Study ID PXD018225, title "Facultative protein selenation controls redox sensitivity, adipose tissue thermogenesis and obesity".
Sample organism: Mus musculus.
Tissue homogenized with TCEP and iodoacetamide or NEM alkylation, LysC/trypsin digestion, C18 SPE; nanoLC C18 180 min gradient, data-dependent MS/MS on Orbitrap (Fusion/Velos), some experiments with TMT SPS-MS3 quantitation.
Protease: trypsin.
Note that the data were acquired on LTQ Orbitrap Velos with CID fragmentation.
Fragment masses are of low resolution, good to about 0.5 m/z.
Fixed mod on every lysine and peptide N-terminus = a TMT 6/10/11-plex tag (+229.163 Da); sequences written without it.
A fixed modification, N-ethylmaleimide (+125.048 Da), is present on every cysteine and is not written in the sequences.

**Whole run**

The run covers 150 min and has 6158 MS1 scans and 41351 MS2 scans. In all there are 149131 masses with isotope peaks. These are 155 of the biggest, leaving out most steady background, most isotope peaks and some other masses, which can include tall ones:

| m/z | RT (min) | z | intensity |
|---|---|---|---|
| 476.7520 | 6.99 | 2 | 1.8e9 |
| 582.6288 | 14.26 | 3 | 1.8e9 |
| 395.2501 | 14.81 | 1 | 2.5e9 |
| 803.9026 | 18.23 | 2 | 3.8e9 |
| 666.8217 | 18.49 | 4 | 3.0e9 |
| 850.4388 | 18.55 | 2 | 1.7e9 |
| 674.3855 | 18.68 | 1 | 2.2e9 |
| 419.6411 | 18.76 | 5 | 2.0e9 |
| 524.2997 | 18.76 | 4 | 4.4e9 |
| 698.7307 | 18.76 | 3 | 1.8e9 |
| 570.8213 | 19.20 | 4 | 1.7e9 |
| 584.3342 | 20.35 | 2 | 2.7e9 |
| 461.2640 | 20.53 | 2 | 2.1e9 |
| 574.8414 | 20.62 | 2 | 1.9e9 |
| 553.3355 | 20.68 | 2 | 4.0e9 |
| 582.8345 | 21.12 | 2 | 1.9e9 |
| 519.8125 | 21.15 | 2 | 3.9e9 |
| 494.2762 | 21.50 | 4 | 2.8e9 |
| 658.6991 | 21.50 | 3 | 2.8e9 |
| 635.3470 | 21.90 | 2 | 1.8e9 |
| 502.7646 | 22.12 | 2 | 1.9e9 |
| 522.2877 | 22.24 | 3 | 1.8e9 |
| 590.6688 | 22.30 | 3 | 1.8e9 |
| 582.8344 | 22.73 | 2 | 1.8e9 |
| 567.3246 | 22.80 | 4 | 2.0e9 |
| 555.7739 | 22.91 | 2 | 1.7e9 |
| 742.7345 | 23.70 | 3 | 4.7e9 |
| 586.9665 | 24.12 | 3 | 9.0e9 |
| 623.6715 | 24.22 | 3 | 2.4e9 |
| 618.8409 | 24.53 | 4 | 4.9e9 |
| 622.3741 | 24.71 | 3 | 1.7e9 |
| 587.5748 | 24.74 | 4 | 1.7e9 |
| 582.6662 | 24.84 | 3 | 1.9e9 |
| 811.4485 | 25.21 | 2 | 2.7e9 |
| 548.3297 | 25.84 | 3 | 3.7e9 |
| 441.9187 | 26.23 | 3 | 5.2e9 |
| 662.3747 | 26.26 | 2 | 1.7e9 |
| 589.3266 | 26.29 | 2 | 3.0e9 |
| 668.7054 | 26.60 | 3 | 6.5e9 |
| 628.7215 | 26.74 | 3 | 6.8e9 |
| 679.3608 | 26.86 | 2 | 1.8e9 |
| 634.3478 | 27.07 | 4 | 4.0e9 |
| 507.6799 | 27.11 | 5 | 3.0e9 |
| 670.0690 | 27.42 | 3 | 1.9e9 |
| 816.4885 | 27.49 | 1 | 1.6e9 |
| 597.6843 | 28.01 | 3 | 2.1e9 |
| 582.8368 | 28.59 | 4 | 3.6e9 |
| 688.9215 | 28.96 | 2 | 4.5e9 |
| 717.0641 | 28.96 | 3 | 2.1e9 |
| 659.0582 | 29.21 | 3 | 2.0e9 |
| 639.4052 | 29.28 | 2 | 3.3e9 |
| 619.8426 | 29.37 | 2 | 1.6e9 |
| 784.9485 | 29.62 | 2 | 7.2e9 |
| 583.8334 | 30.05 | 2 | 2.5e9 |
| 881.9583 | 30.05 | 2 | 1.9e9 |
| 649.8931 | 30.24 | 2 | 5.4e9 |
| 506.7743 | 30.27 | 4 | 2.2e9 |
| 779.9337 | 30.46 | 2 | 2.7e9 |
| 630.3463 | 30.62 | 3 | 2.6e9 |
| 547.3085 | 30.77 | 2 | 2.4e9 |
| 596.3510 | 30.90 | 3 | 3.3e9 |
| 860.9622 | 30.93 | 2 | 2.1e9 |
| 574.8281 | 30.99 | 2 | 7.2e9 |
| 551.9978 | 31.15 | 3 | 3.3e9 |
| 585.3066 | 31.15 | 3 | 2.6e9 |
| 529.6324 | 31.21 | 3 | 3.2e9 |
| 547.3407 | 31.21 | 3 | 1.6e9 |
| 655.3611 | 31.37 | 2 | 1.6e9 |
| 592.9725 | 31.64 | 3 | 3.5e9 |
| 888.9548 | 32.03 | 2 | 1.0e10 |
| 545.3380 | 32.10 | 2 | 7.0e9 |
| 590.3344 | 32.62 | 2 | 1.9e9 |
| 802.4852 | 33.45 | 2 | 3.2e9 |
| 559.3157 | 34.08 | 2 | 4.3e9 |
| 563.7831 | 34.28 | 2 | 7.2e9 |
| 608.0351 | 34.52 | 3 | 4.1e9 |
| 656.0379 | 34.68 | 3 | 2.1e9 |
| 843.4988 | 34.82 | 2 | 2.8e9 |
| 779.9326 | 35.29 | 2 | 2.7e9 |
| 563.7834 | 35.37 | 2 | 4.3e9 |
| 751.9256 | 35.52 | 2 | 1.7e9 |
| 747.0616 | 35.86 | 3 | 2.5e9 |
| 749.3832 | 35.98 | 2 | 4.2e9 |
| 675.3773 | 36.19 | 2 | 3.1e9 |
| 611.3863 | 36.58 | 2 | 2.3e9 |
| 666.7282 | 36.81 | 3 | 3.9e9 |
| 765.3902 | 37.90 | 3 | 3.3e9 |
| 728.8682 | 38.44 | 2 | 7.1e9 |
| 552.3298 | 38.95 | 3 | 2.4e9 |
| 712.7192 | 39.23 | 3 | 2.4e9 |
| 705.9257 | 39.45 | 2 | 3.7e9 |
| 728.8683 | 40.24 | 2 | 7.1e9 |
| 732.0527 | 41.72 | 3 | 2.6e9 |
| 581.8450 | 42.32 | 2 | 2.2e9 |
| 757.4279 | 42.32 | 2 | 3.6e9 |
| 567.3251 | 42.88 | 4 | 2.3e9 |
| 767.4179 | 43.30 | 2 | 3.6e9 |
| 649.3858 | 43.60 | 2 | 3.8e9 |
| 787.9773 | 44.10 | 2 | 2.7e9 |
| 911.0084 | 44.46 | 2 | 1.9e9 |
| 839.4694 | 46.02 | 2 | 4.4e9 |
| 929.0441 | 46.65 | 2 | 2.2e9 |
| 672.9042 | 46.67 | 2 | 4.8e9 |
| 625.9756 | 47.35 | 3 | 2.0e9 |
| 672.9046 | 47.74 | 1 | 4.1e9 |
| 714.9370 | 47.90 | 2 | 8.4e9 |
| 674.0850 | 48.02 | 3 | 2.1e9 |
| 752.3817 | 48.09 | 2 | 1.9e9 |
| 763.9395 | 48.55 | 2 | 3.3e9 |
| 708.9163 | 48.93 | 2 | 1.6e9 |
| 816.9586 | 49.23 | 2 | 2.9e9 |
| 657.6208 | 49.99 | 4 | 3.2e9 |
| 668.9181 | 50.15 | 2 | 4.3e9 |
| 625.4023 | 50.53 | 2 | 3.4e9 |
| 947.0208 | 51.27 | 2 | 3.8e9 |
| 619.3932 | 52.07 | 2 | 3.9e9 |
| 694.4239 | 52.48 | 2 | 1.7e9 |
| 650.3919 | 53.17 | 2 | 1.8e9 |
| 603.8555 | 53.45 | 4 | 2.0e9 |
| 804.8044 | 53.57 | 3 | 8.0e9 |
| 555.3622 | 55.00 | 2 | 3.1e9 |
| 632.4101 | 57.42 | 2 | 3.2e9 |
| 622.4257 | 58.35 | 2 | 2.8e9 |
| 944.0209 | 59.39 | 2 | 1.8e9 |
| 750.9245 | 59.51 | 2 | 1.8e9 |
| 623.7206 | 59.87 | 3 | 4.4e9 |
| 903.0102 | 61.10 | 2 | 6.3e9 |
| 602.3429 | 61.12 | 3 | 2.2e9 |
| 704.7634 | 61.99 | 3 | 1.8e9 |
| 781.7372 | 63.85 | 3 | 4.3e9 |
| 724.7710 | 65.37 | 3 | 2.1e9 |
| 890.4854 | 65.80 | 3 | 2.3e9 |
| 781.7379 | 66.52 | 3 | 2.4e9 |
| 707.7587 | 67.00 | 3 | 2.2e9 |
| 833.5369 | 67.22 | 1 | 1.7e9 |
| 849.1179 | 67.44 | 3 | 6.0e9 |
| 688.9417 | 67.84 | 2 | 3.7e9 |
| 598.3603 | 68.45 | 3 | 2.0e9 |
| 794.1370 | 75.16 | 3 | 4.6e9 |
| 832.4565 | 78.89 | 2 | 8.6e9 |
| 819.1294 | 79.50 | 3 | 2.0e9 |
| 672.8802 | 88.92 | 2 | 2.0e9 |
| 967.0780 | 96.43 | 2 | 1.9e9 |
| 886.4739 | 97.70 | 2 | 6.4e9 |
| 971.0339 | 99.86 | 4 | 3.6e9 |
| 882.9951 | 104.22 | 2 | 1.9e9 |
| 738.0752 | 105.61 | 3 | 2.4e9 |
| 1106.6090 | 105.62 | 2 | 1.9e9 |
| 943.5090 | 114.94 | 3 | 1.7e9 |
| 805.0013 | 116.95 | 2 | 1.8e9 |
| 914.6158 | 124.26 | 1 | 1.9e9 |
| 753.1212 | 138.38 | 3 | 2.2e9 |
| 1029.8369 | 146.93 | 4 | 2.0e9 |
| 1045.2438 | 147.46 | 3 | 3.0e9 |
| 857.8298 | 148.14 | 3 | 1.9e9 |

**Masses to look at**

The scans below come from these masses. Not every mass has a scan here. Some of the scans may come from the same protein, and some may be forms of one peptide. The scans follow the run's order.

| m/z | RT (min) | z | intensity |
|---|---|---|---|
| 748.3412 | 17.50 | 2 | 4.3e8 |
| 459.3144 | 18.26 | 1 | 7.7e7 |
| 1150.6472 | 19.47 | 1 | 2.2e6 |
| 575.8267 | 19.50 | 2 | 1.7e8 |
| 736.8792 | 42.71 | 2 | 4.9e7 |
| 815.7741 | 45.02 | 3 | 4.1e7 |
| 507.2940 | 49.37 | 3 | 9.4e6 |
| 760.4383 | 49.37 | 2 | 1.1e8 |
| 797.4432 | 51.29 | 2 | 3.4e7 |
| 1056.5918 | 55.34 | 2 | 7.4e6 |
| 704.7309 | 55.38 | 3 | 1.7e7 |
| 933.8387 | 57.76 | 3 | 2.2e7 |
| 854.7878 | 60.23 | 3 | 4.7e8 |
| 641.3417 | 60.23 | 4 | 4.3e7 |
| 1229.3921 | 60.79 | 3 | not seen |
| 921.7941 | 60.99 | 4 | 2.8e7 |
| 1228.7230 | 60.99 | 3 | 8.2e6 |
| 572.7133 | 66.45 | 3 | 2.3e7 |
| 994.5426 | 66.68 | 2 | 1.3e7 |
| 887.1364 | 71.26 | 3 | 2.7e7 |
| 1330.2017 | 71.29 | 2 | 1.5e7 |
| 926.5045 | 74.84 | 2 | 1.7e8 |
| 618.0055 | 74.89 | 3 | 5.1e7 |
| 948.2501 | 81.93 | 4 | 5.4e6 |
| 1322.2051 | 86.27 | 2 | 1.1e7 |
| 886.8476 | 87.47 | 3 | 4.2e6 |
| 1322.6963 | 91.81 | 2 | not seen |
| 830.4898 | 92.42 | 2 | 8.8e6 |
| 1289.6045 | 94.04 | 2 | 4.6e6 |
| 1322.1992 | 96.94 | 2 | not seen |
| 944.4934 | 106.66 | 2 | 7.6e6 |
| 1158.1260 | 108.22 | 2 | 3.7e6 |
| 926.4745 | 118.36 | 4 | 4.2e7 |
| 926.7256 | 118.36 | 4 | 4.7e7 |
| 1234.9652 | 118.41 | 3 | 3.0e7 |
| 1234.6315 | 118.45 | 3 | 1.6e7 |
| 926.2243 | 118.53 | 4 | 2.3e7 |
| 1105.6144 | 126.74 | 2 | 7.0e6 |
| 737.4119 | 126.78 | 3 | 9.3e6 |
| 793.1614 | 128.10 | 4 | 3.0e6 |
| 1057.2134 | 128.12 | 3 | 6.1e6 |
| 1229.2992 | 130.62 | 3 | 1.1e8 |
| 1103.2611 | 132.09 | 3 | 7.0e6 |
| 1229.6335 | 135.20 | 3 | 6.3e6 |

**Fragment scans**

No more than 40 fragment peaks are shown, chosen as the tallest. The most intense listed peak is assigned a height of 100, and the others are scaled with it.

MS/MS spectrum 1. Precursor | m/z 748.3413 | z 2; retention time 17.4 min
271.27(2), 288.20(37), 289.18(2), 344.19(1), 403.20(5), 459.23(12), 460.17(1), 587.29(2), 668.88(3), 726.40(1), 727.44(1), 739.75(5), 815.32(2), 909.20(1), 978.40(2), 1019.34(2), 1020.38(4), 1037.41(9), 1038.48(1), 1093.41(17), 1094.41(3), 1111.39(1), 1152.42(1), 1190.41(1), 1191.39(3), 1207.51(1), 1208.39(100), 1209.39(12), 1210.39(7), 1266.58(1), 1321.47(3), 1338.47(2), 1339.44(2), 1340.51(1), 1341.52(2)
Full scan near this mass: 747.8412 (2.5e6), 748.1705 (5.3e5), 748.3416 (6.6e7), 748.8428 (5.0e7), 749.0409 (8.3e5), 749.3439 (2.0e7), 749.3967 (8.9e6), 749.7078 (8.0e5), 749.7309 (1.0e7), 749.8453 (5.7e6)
Matches: {"NDQCYDDIR": "confident"}
What each peak is:
288.20: y(2)
403.20: y(3)
1037.41: y(7)
344.19: b(1)
459.23: b(2)
587.29: b(3)
815.32: b(4)
978.40: b(5)
1093.41: b(6)
1208.39: b(7)
1321.47: b(8)
271.27: y(2)-NH3
1020.38: y(7)-NH3
1190.41: b(7)-H2O
1191.39: b(7)-NH3
460.17: b(2) isotope
1038.48: y(7) isotope
1094.41: b(6) isotope
1209.39: b(7) isotope

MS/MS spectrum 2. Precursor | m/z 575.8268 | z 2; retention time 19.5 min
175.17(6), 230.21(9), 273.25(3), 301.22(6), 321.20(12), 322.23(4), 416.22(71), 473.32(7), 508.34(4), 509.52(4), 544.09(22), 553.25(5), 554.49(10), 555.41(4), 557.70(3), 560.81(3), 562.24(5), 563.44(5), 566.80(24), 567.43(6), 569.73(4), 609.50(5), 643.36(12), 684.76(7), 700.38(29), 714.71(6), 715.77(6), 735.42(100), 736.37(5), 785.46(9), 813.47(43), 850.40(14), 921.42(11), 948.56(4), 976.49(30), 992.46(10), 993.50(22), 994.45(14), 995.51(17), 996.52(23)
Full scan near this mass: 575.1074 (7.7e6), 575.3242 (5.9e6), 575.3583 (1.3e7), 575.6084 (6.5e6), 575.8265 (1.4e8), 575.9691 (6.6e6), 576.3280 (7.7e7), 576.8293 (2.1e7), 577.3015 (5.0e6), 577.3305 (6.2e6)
Matches: {"ADGVAGLYR": "confident"}
What each peak is:
175.17: y(1)
508.34: y(4)
735.42: y(7)
850.40: y(8)
301.22: b(1)
416.22: b(2)
473.32: b(3)
643.36: b(5)
700.38: b(6)
813.47: b(7)
976.49: b(8)
321.20: y(2)-NH3
562.24: y(5)-NH3
273.25: a(1)
785.46: a(7)
948.56: a(8)
566.80: parent-H2O++
736.37: y(7) isotope

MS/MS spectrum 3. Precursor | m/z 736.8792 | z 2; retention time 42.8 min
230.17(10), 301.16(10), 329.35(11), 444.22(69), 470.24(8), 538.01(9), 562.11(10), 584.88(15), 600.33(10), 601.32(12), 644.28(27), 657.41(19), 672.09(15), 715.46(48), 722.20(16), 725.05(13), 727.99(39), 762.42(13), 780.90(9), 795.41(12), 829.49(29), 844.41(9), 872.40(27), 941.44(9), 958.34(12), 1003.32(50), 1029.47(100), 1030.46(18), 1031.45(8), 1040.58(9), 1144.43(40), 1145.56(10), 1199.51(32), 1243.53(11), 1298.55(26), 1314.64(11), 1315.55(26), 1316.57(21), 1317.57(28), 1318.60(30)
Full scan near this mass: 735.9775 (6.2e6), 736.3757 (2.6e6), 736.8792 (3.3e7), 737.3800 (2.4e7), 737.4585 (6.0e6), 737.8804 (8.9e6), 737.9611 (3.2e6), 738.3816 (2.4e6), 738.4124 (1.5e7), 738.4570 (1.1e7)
Matches: {"VDAECMPVVR": "confident"}
What each peak is:
470.24: y(4)
601.32: y(5)
829.49: y(6)
958.34: y(7)
1029.47: y(8)
1144.43: y(9)
329.35: b(1)
444.22: b(2)
644.28: b(4)
872.40: b(5)
1003.32: b(6)
1199.51: b(8)
1298.55: b(9)
941.44: y(7)-NH3
301.16: a(1)
727.99: parent-H2O++
1030.46: y(8) isotope
1145.56: y(9) isotope

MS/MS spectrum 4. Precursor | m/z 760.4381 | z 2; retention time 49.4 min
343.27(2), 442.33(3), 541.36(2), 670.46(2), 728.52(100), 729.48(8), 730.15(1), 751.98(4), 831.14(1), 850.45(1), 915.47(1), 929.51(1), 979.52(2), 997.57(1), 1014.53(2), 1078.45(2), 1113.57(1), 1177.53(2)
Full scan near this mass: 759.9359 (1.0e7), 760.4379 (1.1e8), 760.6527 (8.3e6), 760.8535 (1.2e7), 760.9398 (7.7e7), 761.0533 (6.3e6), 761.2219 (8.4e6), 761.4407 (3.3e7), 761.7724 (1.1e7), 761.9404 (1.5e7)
Matches: {"LVVECVM(ox)K": "probable"}
What each peak is:
1078.45: y(6)
1177.53: y(7)
343.27: b(1)
442.33: b(2)
541.36: b(3)
670.46: b(4)
997.57: b(6)

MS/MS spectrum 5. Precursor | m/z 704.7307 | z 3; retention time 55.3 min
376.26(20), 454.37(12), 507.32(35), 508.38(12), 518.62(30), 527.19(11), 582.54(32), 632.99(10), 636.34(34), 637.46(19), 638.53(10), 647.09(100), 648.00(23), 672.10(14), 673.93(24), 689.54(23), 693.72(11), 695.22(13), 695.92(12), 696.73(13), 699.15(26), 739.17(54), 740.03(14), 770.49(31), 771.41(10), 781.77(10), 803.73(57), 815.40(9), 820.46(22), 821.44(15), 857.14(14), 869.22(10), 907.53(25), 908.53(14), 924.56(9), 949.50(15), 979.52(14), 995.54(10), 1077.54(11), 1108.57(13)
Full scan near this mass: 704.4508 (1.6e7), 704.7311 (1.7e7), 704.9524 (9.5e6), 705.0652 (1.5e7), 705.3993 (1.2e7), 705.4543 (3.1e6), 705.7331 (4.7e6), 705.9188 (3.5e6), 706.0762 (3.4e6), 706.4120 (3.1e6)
Matches: {"LQWLHQQELAEMK": "confident"}
What each peak is:
376.26: y(1)
507.32: y(2)
636.34: y(3)
820.46: y(5)
949.50: y(6)
1077.54: y(7)
672.10: y(9)++
770.49: b(4)
907.53: b(5)
518.62: b(6)++
582.54: b(7)++
647.09: b(8)++
739.17: b(10)++
803.73: b(11)++
869.22: b(12)++
454.37: b(5)++ or b(2)-NH3
508.38: y(2) isotope
637.46: y(3) isotope
771.41: b(4) isotope
908.53: b(5) isotope

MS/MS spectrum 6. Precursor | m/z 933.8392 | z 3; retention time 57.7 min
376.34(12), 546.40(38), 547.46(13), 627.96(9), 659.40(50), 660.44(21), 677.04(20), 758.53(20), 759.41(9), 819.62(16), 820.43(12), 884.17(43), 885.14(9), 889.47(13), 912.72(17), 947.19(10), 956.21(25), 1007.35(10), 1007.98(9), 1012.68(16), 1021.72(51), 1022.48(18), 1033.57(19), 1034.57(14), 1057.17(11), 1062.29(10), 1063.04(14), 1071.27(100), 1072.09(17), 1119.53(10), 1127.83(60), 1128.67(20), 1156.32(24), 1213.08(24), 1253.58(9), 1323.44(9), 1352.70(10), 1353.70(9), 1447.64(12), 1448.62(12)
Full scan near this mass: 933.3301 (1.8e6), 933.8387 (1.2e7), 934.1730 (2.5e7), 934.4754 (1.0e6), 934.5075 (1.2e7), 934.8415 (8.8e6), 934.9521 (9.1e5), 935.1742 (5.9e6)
Matches: {"RLTGSYNTMVGNNEGSMVLGLK": "confident"}
What each peak is:
376.34: y(1)
546.40: y(3)
659.40: y(4)
758.53: y(5)
889.47: y(6)
1033.57: y(8)
1447.64: y(12)
1253.58: b(9)
1352.70: b(10)
677.04: b(10)++
819.62: b(13)++
884.17: b(14)++
912.72: b(15)++
956.21: b(16)++
1071.27: b(18)++
1127.83: b(19)++
1156.32: b(20)++
1213.08: b(21)++
1012.68: b(17)-H2O++
1062.29: b(18)-H2O++
947.19: y(16)++ or b(16)-H2O++
1021.72: b(17)++ or b(7)
547.46: y(3) isotope
660.44: y(4) isotope
759.41: y(5) isotope
1034.57: y(8) isotope
1353.70: b(10) isotope
1448.62: y(12) isotope

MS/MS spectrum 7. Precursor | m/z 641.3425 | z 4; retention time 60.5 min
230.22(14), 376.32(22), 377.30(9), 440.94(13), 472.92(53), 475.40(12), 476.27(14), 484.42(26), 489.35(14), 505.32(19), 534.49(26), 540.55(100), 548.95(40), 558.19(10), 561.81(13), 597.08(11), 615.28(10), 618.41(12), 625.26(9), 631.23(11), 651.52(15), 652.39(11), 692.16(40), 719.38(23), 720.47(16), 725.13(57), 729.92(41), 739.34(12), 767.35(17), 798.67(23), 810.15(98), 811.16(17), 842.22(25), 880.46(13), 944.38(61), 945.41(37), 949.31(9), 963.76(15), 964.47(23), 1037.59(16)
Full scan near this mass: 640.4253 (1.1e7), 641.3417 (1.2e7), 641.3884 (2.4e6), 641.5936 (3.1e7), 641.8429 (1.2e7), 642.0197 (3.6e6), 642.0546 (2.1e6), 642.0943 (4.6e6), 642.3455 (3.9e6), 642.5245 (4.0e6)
Matches: {"ETSYGLSFFKPQPGNFER": "probable"}
What each peak is:
719.38: y(6)
944.38: y(8)
472.92: y(8)++
651.52: y(9)++
725.13: y(10)++
798.67: y(11)++
842.22: y(12)++
561.81: y(12)+++
618.41: y(14)+++
767.35: b(5)
880.46: b(6)
484.42: b(7)++
631.23: b(9)++
810.15: b(10)++
739.34: a(5)
945.41: y(8) isotope

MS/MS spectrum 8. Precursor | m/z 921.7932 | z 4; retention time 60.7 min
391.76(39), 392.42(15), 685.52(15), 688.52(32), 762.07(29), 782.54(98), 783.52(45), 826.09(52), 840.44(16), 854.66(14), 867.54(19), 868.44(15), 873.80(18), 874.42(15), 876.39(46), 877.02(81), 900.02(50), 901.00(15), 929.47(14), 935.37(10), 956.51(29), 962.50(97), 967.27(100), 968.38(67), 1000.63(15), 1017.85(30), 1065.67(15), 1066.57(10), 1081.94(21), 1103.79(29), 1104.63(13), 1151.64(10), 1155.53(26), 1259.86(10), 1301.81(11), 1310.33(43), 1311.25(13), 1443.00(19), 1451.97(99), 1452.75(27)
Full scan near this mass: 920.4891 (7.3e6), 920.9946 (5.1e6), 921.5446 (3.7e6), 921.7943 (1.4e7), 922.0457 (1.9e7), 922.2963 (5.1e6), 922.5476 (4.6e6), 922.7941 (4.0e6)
Matches: {"KLSSAEETAFQTPKPSQTPSVPPLVK": "probable"}
What each peak is:
685.52: y(4)
782.54: y(5)
391.76: y(5)++
1065.67: y(8)
967.27: y(14)++
1017.85: y(15)++
1081.94: y(16)++
1155.53: y(17)++
874.42: b(4)
688.52: b(9)++
762.07: b(10)++
826.09: b(11)++
876.39: b(12)++
1259.86: b(17)++
840.44: b(17)+++
1310.33: b(18)++
935.37: b(20)+++
1451.97: b(21)++
1000.63: b(22)+++
1443.00: b(21)-H2O++
1103.79: b(14)++ or b(25)+++
783.52: y(5) isotope
1066.57: y(8) isotope

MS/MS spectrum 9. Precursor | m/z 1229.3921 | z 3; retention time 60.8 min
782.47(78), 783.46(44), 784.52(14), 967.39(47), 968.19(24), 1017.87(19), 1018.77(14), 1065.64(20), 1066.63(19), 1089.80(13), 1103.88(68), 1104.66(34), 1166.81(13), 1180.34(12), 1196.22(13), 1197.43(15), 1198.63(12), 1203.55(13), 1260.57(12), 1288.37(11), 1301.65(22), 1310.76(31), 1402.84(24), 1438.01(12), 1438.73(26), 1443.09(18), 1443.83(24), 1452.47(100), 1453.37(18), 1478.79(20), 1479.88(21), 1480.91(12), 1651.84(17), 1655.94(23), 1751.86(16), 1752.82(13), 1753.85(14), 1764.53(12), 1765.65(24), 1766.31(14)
Matches: {"KLSSAEETAFQ(deam)TPKPSQTPSVPPLVK picked at isotope +1": "possible", "KLSSAEETAFQTPKPSQ(deam)TPSVPPLVK picked at isotope +1": "unlikely", "KLSSAEETAFQTPKPSQTPSVPPLVK picked at isotope +2": "unlikely"}
A deamidated peptide is hard to tell from a heavier isotope of the unmodified one.
What each peak is, assuming the first:
782.47: y(5)
1065.64: y(8)
1166.81: y(9)
1478.79: y(12)
967.39: y(14)++
1017.87: y(15)++
1203.55: b(7)
1651.84: b(11)
1196.22: b(16)++
1260.57: b(17)++
1310.76: b(18)++
1402.84: b(20)++
1452.47: b(21)++
1301.65: b(18)-H2O++
1103.88: b(14)++ or b(25)+++
783.46: y(5) isotope
1479.88: y(12) isotope

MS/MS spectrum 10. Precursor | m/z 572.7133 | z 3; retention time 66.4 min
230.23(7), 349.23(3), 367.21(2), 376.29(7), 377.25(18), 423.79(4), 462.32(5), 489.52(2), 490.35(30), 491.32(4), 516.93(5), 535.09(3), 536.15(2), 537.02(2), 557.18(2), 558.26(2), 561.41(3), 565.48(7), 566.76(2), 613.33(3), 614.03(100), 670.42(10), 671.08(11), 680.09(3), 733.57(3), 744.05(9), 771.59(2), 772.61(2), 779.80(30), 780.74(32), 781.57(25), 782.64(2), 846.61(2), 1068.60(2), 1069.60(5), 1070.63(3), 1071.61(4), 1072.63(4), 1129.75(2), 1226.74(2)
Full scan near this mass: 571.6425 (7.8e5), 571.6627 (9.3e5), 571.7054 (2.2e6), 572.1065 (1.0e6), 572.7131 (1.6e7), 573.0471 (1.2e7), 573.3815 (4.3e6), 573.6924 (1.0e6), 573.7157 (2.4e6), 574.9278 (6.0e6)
Matches: {"FIPPWLKK": "confident"}
What each peak is:
376.29: y(1)
733.57: y(2)
367.21: y(2)++
846.61: y(3)
423.79: y(3)++
516.93: y(4)++
1129.75: y(5)
565.48: y(5)++
1226.74: y(6)
614.03: y(6)++
670.42: y(7)++
377.25: b(1)
490.35: b(2)
671.08: b(7)++
349.23: a(1)
462.32: a(2)
491.32: b(2) isotope

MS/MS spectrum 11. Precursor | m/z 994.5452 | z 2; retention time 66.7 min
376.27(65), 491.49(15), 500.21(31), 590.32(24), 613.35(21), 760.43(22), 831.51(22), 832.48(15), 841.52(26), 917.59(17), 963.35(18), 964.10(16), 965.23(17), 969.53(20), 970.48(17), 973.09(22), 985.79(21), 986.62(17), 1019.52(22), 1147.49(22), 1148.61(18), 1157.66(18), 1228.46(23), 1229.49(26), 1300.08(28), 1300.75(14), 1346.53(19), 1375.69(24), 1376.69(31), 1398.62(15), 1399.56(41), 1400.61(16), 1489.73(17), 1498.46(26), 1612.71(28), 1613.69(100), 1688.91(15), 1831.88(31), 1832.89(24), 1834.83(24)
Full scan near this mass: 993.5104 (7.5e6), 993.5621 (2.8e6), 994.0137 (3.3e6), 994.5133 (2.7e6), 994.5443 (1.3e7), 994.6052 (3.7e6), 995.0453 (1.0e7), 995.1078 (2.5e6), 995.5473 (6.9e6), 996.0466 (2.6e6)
Matches: {"AAQLCGAGMAAVVDK": "confident"}
What each peak is:
376.27: y(1)
590.32: y(3)
760.43: y(5)
831.51: y(6)
1019.52: y(8)
1147.49: y(10)
1375.69: y(11)
500.21: b(3)
613.35: b(4)
841.52: b(5)
969.53: b(7)
1157.66: b(9)
1228.46: b(10)
1398.62: b(12)
1612.71: b(14)
985.79: parent-H2O++
832.48: y(6) isotope
1148.61: y(10) isotope

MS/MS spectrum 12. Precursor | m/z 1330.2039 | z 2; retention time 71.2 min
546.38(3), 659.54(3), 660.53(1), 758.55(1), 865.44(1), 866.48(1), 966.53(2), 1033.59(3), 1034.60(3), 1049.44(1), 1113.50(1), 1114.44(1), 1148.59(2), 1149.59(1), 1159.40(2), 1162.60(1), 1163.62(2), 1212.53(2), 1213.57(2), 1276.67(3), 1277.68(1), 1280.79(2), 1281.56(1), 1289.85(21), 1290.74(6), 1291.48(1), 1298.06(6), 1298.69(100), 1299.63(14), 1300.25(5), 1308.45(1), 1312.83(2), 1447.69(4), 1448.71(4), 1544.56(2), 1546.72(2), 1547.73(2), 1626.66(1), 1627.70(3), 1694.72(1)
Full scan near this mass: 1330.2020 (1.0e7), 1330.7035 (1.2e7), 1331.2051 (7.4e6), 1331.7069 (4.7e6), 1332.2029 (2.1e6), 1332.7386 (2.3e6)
Relative to scan 6, this peptide measures about 140.10 Da lighter. The peaks in common include scan 6's y(3), y(4), y(8) and y(12). Moved by the same mass: that scan's b(9) to 1113.50 (b(8) here), b(10) to 1212.53 (b(9) here).
Matches: {"LTGSYNTM(ox)VGNNEGSMVLGLK": "probable"}
What each peak is:
546.38: y(3)
659.54: y(4)
1033.59: y(8)
1162.60: y(9)
1276.67: y(10)
1447.69: y(12)
865.44: b(6)
1113.50: b(8)
1212.53: b(9)
660.53: y(4) isotope
1277.68: y(10) isotope
1448.71: y(12) isotope

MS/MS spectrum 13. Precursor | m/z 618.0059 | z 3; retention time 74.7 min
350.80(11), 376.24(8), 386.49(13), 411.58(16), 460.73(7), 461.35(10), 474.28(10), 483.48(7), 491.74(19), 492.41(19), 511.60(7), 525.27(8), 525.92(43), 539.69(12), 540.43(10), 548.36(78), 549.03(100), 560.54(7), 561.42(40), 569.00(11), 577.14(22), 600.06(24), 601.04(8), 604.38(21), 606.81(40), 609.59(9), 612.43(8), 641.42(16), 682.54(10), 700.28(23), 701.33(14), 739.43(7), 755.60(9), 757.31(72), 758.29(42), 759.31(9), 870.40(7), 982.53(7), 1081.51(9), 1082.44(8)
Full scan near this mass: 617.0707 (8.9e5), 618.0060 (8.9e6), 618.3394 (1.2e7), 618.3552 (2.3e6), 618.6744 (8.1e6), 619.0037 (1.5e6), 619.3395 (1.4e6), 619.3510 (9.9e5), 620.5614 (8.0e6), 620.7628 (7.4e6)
Matches: {"LGLQLNNLGPEACR": "confident"}
What each peak is:
474.28: y(3)
700.28: y(5)
350.80: y(5)++
757.31: y(6)
870.40: y(7)
755.60: y(13)++
641.42: b(4)
982.53: b(7)
491.74: b(7)++
548.36: b(8)++
577.14: b(9)++
739.43: y(6)-H2O
1081.51: y(9)-NH3
758.29: y(6) isotope

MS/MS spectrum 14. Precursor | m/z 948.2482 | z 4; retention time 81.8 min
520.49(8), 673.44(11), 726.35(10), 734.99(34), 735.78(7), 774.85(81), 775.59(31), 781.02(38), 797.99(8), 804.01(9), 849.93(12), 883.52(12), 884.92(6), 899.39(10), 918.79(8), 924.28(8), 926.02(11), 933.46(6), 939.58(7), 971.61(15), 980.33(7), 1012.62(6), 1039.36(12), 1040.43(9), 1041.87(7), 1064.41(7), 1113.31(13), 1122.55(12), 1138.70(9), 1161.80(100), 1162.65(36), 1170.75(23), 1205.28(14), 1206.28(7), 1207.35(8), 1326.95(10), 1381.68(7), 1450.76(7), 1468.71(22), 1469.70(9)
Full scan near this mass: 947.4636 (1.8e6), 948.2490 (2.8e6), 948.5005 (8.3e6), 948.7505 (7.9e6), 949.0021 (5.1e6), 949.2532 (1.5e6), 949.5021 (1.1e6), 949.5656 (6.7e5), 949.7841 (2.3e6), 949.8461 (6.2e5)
Matches: {"SLDGAPIGVVDQSPPGEGSVPGPGVISYTTIQD(-h2o)GRR": "unlikely", "SLDGAPIGVVDQSPPGEGSVPGPGVISYTT(-h2o)IQDGRR": "unlikely", "SLDGAPIGVVDQSPPGEGSVPGPGVISYT(-h2o)TIQDGRR": "unlikely"}
The fragments leave the site open.
What each peak is, assuming the first:
726.35: y(6)
849.93: y(16)++
899.39: y(17)++
971.61: y(19)++
1064.41: y(21)++
1113.31: y(22)++
1161.80: y(23)++
774.85: y(23)+++
1205.28: y(24)++
804.01: y(24)+++
1326.95: y(26)++
884.92: y(26)+++
673.44: b(5)
883.52: b(7)
1039.36: b(9)
520.49: b(9)++
1138.70: b(10)
1381.68: b(12)
1468.71: b(13)
734.99: b(13)++
1450.76: b(13)-H2O
1040.43: b(9) isotope
1469.70: b(13) isotope

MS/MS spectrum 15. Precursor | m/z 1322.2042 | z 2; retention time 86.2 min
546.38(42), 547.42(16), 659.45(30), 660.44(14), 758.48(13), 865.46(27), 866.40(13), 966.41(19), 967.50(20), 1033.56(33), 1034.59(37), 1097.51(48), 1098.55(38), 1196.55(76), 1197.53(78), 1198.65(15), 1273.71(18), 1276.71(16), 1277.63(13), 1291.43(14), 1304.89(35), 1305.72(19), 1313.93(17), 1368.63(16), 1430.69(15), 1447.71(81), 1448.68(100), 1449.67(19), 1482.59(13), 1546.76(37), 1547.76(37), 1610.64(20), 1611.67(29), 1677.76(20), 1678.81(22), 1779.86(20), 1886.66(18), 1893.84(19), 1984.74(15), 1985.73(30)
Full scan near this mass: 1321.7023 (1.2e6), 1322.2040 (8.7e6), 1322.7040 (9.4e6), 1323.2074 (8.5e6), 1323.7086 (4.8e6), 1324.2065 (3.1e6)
Against scan 12, this peptide measures about 16.00 Da lighter. Recurring here: that scan's b(6), y(3), y(4), y(8), y(10) and y(12). Shifted by that mass: that scan's b(8) to 1097.51, b(9) to 1196.55.
Matches: {"LTGSYNTMVGNNEGSMVLGLK": "probable"}
What each peak is:
546.38: y(3)
659.45: y(4)
758.48: y(5)
1033.56: y(8)
1276.71: y(10)
1447.71: y(12)
1546.76: y(13)
1677.76: y(14)
865.46: b(6)
966.41: b(7)
1097.51: b(8)
1196.55: b(9)
1610.64: b(13)
1984.74: b(17)
1430.69: y(12)-NH3
547.42: y(3) isotope
660.44: y(4) isotope
866.40: b(6) isotope
1098.55: b(8) isotope
1277.63: y(10) isotope
1547.76: y(13) isotope
1678.81: y(14) isotope

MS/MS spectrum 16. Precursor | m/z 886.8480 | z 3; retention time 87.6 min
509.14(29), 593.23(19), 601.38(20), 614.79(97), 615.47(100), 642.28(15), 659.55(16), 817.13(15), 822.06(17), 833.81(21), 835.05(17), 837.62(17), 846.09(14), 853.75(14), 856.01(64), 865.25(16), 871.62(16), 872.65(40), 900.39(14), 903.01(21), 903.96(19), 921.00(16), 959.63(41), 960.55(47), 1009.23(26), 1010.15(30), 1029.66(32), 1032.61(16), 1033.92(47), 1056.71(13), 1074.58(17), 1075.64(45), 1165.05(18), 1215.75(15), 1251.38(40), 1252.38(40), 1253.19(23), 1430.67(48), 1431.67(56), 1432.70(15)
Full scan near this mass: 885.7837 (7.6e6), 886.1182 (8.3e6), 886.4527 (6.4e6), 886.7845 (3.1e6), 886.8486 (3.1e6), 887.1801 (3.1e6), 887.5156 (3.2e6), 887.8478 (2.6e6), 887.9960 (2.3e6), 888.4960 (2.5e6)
Matches: no confident match

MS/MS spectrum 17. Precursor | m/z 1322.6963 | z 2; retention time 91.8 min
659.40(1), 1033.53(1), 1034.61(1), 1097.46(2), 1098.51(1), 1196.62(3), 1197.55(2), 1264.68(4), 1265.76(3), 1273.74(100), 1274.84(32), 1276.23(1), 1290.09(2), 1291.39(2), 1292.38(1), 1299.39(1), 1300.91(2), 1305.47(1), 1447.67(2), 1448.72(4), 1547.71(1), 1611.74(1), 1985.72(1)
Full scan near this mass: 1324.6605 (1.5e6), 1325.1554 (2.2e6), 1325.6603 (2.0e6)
Compared with scan 15, this peptide measures about 0.98 Da heavier. Recurring here: that scan's b(8), b(9), y(4) and y(8).
Matches: {"LTGSYNTMVGN(deam)NEGSMVLGLK": "possible", "LTGSYNTMVGNN(deam)EGSMVLGLK": "unlikely"}
The fragments leave the site open.
What each peak is, assuming the first:
659.40: y(4)
1033.53: y(8)
1448.72: y(12)
1097.46: b(8)
1196.62: b(9)
1611.74: b(13)
1034.61: y(8) isotope
1098.51: b(8) isotope
1197.55: b(9) isotope

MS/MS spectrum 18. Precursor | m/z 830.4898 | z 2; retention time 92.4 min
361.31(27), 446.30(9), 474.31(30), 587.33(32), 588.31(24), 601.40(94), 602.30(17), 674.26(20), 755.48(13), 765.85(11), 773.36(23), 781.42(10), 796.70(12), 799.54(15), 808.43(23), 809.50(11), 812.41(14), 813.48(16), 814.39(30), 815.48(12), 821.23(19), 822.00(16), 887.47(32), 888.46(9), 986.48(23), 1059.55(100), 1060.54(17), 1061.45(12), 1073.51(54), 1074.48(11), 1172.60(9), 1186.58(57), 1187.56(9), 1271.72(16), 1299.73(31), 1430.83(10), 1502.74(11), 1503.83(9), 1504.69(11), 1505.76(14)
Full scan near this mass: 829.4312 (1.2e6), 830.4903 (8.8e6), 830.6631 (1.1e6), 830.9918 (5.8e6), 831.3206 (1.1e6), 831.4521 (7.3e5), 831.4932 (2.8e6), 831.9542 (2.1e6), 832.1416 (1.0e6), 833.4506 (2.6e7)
Matches: {"MIISVNGDLVTIR": "confident"}
What each peak is:
601.40: y(5)
887.47: y(8)
986.48: y(9)
1073.51: y(10)
1186.58: y(11)
1299.73: y(12)
361.31: b(1)
474.31: b(2)
587.33: b(3)
674.26: b(4)
1059.55: b(8)
1172.60: b(9)
1271.72: b(10)
446.30: a(2)
755.48: b(5)-H2O or y(7)-H2O
773.36: y(7) or b(5)
602.30: y(5) isotope
888.46: y(8) isotope
1060.54: b(8) isotope
1074.48: y(10) isotope
1187.56: y(11) isotope

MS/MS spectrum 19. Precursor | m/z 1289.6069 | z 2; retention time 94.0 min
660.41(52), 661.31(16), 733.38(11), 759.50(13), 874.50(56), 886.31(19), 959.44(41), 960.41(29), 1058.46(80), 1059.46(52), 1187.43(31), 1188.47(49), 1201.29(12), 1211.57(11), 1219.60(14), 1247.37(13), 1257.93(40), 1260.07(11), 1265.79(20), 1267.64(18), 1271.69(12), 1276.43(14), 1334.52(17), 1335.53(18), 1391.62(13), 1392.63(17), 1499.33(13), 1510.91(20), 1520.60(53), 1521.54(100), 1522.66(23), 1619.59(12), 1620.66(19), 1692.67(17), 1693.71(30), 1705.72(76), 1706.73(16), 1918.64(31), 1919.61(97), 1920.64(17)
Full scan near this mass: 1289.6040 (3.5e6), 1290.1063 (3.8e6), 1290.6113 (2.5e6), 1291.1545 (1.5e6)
Matches: {"LTSEPEGDWFCPECEK": "probable"}
What each peak is:
733.38: y(3)
959.44: y(5)
1187.43: y(6)
1334.52: y(7)
1520.60: y(8)
1692.67: y(10)
1918.64: y(12)
660.41: b(4)
886.31: b(6)
1058.46: b(8)
1391.62: b(10)
1619.59: b(11)
661.31: b(4) isotope
960.41: y(5) isotope
1059.46: b(8) isotope
1335.53: y(7) isotope

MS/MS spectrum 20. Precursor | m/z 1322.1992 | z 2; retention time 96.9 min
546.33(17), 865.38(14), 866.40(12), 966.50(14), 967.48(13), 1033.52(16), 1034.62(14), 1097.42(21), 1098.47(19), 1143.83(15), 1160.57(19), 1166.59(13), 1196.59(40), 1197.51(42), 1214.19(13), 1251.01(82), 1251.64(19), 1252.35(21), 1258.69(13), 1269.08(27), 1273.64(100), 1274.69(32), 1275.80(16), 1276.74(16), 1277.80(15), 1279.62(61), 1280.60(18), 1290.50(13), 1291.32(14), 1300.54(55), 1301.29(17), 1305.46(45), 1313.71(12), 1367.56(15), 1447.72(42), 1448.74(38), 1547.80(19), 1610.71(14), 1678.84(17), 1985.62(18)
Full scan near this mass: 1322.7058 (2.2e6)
The same precursor as scan 15, but 11 min later. Shared peaks include that scan's b(7), b(8), b(9), b(13), y(3), y(8), y(10) and y(12).
Matches: {"LTGSYNTMVGNNEGSMVLGLK": "probable"}
What each peak is:
546.33: y(3)
1033.52: y(8)
1276.74: y(10)
1447.72: y(12)
865.38: b(6)
966.50: b(7)
1097.42: b(8)
1196.59: b(9)
1367.56: b(11)
1610.71: b(13)
1258.69: y(10)-H2O
1277.80: y(10) isotope
1448.74: y(12) isotope

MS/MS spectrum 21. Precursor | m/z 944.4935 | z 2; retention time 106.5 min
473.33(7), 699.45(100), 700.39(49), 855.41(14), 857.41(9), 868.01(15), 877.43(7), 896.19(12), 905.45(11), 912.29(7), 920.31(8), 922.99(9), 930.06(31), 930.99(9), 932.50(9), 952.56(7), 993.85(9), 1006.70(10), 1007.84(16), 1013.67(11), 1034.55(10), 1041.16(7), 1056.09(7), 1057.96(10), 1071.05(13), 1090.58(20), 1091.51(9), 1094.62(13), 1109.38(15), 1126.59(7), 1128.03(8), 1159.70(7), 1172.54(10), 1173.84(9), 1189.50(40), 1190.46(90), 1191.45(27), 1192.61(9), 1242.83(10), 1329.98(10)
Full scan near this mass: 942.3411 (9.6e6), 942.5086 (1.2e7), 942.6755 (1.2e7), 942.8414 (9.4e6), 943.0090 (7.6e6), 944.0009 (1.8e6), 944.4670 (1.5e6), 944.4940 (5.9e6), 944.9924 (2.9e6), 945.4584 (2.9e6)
Matches: unidentified

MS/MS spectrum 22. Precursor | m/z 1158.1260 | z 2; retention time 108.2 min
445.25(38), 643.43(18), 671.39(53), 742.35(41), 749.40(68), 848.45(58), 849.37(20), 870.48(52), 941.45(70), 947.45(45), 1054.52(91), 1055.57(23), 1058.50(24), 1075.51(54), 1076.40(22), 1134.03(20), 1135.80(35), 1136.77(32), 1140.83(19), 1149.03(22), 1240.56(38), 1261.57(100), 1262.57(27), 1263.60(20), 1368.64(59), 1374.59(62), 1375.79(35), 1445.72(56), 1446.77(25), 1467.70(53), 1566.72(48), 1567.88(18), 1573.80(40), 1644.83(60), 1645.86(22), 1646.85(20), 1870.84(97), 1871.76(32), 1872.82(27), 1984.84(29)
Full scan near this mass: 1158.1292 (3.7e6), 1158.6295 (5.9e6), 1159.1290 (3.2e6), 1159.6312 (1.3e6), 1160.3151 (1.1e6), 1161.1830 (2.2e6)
Matches: {"TNPEAQALWQVVGSSVIMR": "confident"}
What each peak is:
749.40: y(7)
848.45: y(8)
947.45: y(9)
1075.51: y(10)
1261.57: y(11)
1374.59: y(12)
1445.72: y(13)
1573.80: y(14)
1644.83: y(15)
1870.84: y(17)
1984.84: y(18)
445.25: b(2)
671.39: b(4)
742.35: b(5)
870.48: b(6)
941.45: b(7)
1054.52: b(8)
1240.56: b(9)
1368.64: b(10)
1467.70: b(11)
1566.72: b(12)
1058.50: y(10)-NH3
643.43: a(4)
1149.03: parent-H2O++
849.37: y(8) isotope
1055.57: b(8) isotope
1076.40: y(10) isotope
1262.57: y(11) isotope
1446.77: y(13) isotope
1567.88: b(12) isotope
1645.86: y(15) isotope
1871.76: y(17) isotope

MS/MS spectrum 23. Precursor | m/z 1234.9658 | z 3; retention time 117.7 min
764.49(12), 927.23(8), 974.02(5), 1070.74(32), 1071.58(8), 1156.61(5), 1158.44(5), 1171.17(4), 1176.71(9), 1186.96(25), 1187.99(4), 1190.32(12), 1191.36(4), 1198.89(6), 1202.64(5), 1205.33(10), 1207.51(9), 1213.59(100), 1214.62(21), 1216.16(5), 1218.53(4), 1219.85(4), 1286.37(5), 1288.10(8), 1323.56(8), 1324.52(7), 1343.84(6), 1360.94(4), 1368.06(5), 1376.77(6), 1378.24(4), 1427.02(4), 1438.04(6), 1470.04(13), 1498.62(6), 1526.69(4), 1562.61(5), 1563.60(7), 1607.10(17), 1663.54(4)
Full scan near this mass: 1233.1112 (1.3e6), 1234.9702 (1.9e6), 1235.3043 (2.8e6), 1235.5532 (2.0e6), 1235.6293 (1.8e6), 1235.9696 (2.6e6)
Matches: {"M(ox)LPTYVCATPDGTEKGDFLALDLGGTNFR picked at isotope +1": "probable"}
What each peak is:
764.49: y(7)
1176.71: y(11)
1323.56: y(12)
927.23: y(15)++
1070.74: y(18)++
1376.77: y(23)++
1607.10: y(27)++
1663.54: y(28)++
1562.61: b(11)
1190.32: b(17)++
1470.04: b(22)++
1324.52: y(12) isotope

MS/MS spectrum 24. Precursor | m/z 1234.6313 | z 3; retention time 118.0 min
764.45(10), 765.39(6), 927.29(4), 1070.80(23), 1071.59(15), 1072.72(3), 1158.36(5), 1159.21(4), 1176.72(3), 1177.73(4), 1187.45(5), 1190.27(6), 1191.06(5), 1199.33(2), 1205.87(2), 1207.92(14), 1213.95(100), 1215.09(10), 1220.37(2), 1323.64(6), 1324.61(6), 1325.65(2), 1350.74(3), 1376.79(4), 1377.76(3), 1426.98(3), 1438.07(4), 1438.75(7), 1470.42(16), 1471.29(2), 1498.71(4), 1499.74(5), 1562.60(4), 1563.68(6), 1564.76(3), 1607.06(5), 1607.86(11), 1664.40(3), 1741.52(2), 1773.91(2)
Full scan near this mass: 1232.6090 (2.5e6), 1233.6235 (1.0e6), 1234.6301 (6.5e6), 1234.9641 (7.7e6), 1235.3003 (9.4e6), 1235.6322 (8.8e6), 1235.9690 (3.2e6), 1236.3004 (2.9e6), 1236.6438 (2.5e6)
Matches: {"M(ox)LPTYVCATPDGTEKGDFLALDLGGTNFR": "probable"}
What each peak is:
764.45: y(7)
1323.64: y(12)
1438.75: y(13)
927.29: y(15)++
1070.80: y(18)++
1376.79: y(23)++
1607.06: y(27)++
1350.74: b(9)
1562.60: b(11)
1190.27: b(17)++
765.39: y(7) isotope
1324.61: y(12) isotope

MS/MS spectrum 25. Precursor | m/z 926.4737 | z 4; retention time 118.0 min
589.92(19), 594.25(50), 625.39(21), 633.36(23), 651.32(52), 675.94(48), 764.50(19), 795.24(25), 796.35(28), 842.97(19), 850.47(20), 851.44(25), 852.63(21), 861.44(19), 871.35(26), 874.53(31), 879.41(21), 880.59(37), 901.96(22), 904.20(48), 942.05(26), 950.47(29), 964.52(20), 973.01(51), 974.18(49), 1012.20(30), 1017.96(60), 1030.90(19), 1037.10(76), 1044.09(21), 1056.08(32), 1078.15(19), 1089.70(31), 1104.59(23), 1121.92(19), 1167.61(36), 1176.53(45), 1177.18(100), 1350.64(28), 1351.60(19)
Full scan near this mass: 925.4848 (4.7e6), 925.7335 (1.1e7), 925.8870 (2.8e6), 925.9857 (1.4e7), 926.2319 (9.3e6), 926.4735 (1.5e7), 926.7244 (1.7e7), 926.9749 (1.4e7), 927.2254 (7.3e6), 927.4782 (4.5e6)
Matches: {"M(ox)LPTYVCATPDGTEKGDFLALDLGGTNFR picked at isotope +1": "likely", "MLP(ox)TYVCATPDGTEKGDFLALDLGGTNFR picked at isotope +1": "unlikely"}
The fragments leave the site open.
What each peak is, assuming the first:
594.25: y(5)
651.32: y(6)
764.50: y(7)
879.41: y(8)
851.44: b(5)
950.47: b(6)
589.92: b(7)++
625.39: b(8)++
1350.64: b(9)
633.36: y(6)-H2O
1176.53: y(11) or y(20)++
1351.60: b(9) isotope

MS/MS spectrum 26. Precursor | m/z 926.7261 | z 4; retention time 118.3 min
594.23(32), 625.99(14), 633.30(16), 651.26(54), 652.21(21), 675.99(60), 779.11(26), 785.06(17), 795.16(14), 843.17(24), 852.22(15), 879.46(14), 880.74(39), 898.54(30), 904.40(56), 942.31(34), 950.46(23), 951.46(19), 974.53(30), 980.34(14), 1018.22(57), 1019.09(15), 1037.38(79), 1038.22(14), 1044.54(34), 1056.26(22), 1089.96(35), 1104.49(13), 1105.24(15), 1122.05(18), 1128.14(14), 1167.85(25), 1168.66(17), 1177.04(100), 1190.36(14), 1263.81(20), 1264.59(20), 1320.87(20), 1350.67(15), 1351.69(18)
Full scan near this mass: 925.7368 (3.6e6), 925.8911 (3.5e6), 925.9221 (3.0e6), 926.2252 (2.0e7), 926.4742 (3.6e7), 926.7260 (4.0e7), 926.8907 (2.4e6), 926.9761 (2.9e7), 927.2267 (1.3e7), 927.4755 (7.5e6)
Matches: {"M(ox)LPTYVCATPDGTEKGDFLALDLGGTNFR picked at isotope +2": "likely", "MLP(ox)TYVCATPDGTEKGDFLALDLGGTNFR picked at isotope +2": "unlikely"}
The fragments leave the site open.
What each peak is, assuming the first:
594.23: y(5)
651.26: y(6)
879.46: y(8)
1128.14: y(19)++
1177.04: y(20)++
785.06: y(20)+++
950.46: b(6)
1350.67: b(9)
675.99: b(9)++
1104.49: b(15)++
1190.36: b(17)++
1263.81: b(18)++
633.30: y(6)-H2O
652.21: y(6) isotope

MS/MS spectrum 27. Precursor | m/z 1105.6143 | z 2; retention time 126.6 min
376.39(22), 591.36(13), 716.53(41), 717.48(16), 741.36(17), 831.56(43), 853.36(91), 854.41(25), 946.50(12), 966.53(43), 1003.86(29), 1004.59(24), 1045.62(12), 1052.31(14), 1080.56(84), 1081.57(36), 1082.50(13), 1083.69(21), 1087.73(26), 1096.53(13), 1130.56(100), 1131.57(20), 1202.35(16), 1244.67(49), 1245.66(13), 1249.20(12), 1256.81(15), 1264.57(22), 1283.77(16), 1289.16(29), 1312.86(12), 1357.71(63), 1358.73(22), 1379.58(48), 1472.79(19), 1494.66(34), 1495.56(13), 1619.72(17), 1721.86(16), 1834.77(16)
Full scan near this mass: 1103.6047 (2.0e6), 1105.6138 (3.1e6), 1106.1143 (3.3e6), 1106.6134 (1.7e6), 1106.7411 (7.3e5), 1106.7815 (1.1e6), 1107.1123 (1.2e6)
Matches: {"LFTFDLNPSDDNILK": "confident"}
What each peak is:
376.39: y(1)
716.53: y(4)
831.56: y(5)
946.50: y(6)
1130.56: y(8)
1244.67: y(9)
1357.71: y(10)
1472.79: y(11)
1619.72: y(12)
591.36: b(3)
853.36: b(5)
966.53: b(6)
1080.56: b(7)
1264.57: b(9)
1379.58: b(10)
1494.66: b(11)
1721.86: b(13)
1834.77: b(14)
1096.53: parent-H2O++
717.48: y(4) isotope
854.41: b(5) isotope
1081.57: b(7) isotope
1131.57: y(8) isotope
1245.66: y(9) isotope
1358.73: y(10) isotope
1495.56: b(11) isotope

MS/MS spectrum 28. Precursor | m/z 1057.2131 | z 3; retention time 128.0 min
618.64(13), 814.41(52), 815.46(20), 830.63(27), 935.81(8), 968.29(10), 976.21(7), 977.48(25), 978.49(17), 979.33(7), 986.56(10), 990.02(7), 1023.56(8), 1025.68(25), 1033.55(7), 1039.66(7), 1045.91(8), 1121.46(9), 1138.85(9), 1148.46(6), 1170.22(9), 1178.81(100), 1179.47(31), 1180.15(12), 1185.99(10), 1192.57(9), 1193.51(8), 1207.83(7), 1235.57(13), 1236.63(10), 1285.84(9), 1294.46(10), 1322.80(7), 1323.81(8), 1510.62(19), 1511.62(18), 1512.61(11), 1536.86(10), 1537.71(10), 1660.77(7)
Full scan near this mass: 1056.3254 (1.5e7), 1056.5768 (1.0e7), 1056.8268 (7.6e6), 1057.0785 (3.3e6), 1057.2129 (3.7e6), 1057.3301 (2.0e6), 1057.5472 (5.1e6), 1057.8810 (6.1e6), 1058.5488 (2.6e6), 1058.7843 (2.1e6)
Matches: {"FQEQFLNVSGMPQELSQYPCLK": "probable"}
What each peak is:
814.41: y(4)
977.48: y(5)
1192.57: y(7)
830.63: y(11)++
968.29: y(14)++
1235.57: b(8)
1322.80: b(9)
1510.62: b(11)
1178.81: b(18)++
815.46: y(4) isotope
978.49: y(5) isotope
1193.51: y(7) isotope
1236.63: b(8) isotope
1511.62: b(11) isotope

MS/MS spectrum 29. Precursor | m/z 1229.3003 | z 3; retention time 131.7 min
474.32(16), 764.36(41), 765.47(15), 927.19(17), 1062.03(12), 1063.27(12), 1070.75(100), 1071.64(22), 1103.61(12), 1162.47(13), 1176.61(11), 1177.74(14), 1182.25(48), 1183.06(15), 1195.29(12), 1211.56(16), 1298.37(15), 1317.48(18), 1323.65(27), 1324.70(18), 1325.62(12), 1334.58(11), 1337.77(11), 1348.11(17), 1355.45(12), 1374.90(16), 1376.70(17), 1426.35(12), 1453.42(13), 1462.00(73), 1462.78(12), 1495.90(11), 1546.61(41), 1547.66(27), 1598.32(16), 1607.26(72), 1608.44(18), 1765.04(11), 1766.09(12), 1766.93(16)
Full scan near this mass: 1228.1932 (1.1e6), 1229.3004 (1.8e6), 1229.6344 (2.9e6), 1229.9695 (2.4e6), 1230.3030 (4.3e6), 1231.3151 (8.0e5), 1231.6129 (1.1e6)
Against scan 24, this peptide measures about 15.99 Da lighter. The peaks in common include scan 24's y(7), y(12), y(15)++, y(18)++, y(23)++ and y(27)++. Shifted by that mass, divided by the ion's charge: scan 24's b(9) to 1334.58, b(17)++ to 1182.25.
Matches: {"MLPTYVCATPDGTEKGDFLALDLGGTNFR": "probable"}
What each peak is:
764.36: y(7)
1063.27: y(10)
1176.61: y(11)
1323.65: y(12)
1495.90: y(14)
927.19: y(15)++
1070.75: y(18)++
1376.70: y(23)++
1426.35: y(24)++
1607.26: y(27)++
474.32: b(2)
1162.47: b(7)
1334.58: b(9)
1182.25: b(17)++
1348.11: b(20)++
1462.00: b(22)++
1062.03: y(18)-NH3++ or y(18)-H2O++
1546.61: b(11) or b(24)++
765.47: y(7) isotope
1324.70: y(12) isotope

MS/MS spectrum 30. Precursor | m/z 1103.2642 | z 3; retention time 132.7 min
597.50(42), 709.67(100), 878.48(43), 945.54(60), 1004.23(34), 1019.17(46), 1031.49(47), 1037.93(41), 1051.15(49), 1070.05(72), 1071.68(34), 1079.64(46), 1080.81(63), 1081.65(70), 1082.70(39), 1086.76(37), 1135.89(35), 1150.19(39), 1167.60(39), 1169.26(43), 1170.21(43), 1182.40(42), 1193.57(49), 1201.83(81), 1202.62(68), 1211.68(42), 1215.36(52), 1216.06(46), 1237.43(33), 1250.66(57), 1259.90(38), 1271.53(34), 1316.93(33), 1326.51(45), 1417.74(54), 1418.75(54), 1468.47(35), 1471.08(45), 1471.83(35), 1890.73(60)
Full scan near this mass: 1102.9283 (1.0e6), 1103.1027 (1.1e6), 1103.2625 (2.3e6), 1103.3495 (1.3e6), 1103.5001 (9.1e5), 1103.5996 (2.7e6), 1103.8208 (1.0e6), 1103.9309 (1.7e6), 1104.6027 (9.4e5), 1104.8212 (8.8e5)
Matches: {"HPLDEVNLASCQLDPAGLHTLMPVLLR picked at isotope +1": "possible", "DVSSLFPDVVNCMQTDNLELKK": "unlikely"}
More than one peptide fits the precursor and some of the fragments.
What each peak is, assuming the first:
597.50: y(5)
1079.64: y(9)
1417.74: y(13)
709.67: y(13)++
1080.81: y(19)++
1471.08: y(26)++
945.54: b(14)++
1418.75: y(13) isotope

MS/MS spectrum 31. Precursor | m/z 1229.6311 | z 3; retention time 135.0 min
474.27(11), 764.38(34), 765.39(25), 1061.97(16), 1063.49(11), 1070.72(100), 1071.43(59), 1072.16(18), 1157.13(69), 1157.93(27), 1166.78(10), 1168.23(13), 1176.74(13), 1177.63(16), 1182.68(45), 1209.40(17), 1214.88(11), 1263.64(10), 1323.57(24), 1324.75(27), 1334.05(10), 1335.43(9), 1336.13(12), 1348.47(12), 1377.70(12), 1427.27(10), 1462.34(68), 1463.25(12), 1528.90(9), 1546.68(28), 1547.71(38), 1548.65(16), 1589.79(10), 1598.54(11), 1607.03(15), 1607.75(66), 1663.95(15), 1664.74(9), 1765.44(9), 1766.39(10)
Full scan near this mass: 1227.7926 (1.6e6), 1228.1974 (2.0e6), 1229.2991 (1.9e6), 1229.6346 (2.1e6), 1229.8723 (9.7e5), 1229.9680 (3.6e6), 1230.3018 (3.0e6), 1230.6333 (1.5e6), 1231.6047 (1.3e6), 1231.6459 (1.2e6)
Matches: no peptide assigned

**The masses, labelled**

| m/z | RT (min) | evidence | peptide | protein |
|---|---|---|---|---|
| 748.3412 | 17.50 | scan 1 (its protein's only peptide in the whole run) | NDQCYDDIR | Coro1c (rests on one peptide) |
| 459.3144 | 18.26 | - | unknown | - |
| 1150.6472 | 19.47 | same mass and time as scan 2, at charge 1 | ADGVAGLYR | Slc25a44 |
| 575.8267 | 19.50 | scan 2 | ADGVAGLYR | Slc25a44 |
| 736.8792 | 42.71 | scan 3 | VDAECMPVVR | Lgals3bp |
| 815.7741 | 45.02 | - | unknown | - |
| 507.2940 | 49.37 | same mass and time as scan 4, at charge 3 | LVVECVM(ox)K | Fabp4 |
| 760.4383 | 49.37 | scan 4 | LVVECVM(ox)K | Fabp4 |
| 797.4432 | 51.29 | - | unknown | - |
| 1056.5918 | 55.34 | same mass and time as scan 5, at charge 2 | LQWLHQQELAEMK | Zmynd8 |
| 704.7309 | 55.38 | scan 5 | LQWLHQQELAEMK | Zmynd8 |
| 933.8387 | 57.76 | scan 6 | RLTGSYNTMVGNNEGSMVLGLK | Samm50 |
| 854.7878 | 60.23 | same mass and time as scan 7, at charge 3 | ETSYGLSFFKPQPGNFER | Samm50 |
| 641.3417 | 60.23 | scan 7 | ETSYGLSFFKPQPGNFER | Samm50 |
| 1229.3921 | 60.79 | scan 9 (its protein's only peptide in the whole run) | KLSSAEETAFQ(deam)TPKPSQTPSVPPLVK picked at isotope +1 (uncertain) | Ndc1 (rests on one peptide) |
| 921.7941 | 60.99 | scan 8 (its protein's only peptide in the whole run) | KLSSAEETAFQTPKPSQTPSVPPLVK | Ndc1 (rests on one peptide) |
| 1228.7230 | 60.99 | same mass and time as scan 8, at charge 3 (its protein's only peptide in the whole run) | KLSSAEETAFQTPKPSQTPSVPPLVK | Ndc1 (rests on one peptide) |
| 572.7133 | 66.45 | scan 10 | FIPPWLKK | Epb41l2 |
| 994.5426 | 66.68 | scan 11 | AAQLCGAGMAAVVDK | Hk2 |
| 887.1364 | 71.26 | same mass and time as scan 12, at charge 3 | LTGSYNTM(ox)VGNNEGSMVLGLK | Samm50 |
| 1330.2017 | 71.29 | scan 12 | LTGSYNTM(ox)VGNNEGSMVLGLK | Samm50 |
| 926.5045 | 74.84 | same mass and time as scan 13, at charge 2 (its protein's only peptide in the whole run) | LGLQLNNLGPEACR | Nlrx1 (rests on one peptide) |
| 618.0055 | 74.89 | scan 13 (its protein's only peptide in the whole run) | LGLQLNNLGPEACR | Nlrx1 (rests on one peptide) |
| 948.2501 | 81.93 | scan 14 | SLDGAPIGVVDQSPPGEGSVPGPGVISYTTIQD(-h2o)GRR (only a guess) | Epb41l2, if the peptide is right |
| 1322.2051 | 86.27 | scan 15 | LTGSYNTMVGNNEGSMVLGLK | Samm50 |
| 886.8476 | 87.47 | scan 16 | unknown | - |
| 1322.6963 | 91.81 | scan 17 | LTGSYNTMVGN(deam)NEGSMVLGLK (uncertain) | Samm50, if the peptide is right |
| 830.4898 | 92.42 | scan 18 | MIISVNGDLVTIR | Fabp4 |
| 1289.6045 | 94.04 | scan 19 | LTSEPEGDWFCPECEK | Zmynd8 |
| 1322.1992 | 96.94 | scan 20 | LTGSYNTMVGNNEGSMVLGLK | Samm50 |
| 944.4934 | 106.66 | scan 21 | unknown | - |
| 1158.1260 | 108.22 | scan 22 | TNPEAQALWQVVGSSVIMR | Lgals3bp |
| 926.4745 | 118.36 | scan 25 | M(ox)LPTYVCATPDGTEKGDFLALDLGGTNFR picked at isotope +1 (site uncertain) | Hk2 |
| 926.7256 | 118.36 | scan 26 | M(ox)LPTYVCATPDGTEKGDFLALDLGGTNFR picked at isotope +2 (site uncertain) | Hk2 |
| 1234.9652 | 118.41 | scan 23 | M(ox)LPTYVCATPDGTEKGDFLALDLGGTNFR picked at isotope +1 | Hk2 |
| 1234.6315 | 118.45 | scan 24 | M(ox)LPTYVCATPDGTEKGDFLALDLGGTNFR | Hk2 |
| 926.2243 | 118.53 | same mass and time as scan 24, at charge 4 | M(ox)LPTYVCATPDGTEKGDFLALDLGGTNFR | Hk2 |
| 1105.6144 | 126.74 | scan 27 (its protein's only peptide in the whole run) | LFTFDLNPSDDNILK | Plxnd1 (rests on one peptide) |
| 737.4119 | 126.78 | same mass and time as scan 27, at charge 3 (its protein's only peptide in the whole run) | LFTFDLNPSDDNILK | Plxnd1 (rests on one peptide) |
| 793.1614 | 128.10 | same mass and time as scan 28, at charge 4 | FQEQFLNVSGMPQELSQYPCLK | Ralgapb |
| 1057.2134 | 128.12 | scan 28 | FQEQFLNVSGMPQELSQYPCLK | Ralgapb |
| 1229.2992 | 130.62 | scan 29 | MLPTYVCATPDGTEKGDFLALDLGGTNFR | Hk2 |
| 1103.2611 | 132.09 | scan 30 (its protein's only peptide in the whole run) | HPLDEVNLASCQLDPAGLHTLMPVLLR picked at isotope +1 (uncertain) | Nlrx1, if the peptide is right (rests on one peptide) |
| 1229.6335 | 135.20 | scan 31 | unknown | - |

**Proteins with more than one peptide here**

- Scans 3 and 22: 2 peptides of Galectin-3-binding protein (Lgals3bp, Q07797). These scans cover residues 178-206 of its 577 residues.
- Scans 4 and 18: 2 peptides of Fatty acid-binding protein, adipocyte (Fabp4, P04117). These scans cover residues 41-53 and 114-121 of its 132 residues.
- Scans 5 and 19: 2 peptides of Protein kinase C binding protein 1 (Zmynd8, Q80Y82). These scans cover residues 141-156 and 1006-1018 of its 1255 residues.
- Scans 6, 7, 12, 15 and 20: 3 peptides of Sorting and assembly machinery component 50 homolog (Samm50, Q8BGH2). These scans cover residues 127-148 and 169-186 of its 469 residues. Scan 17 may belong here too.
- Scans 11, 23, 24, 25, 26 and 29: 2 peptides of Hexokinase-2 (Hk2, O08528). These scans cover residues 511-539 and 830-844 of its 917 residues.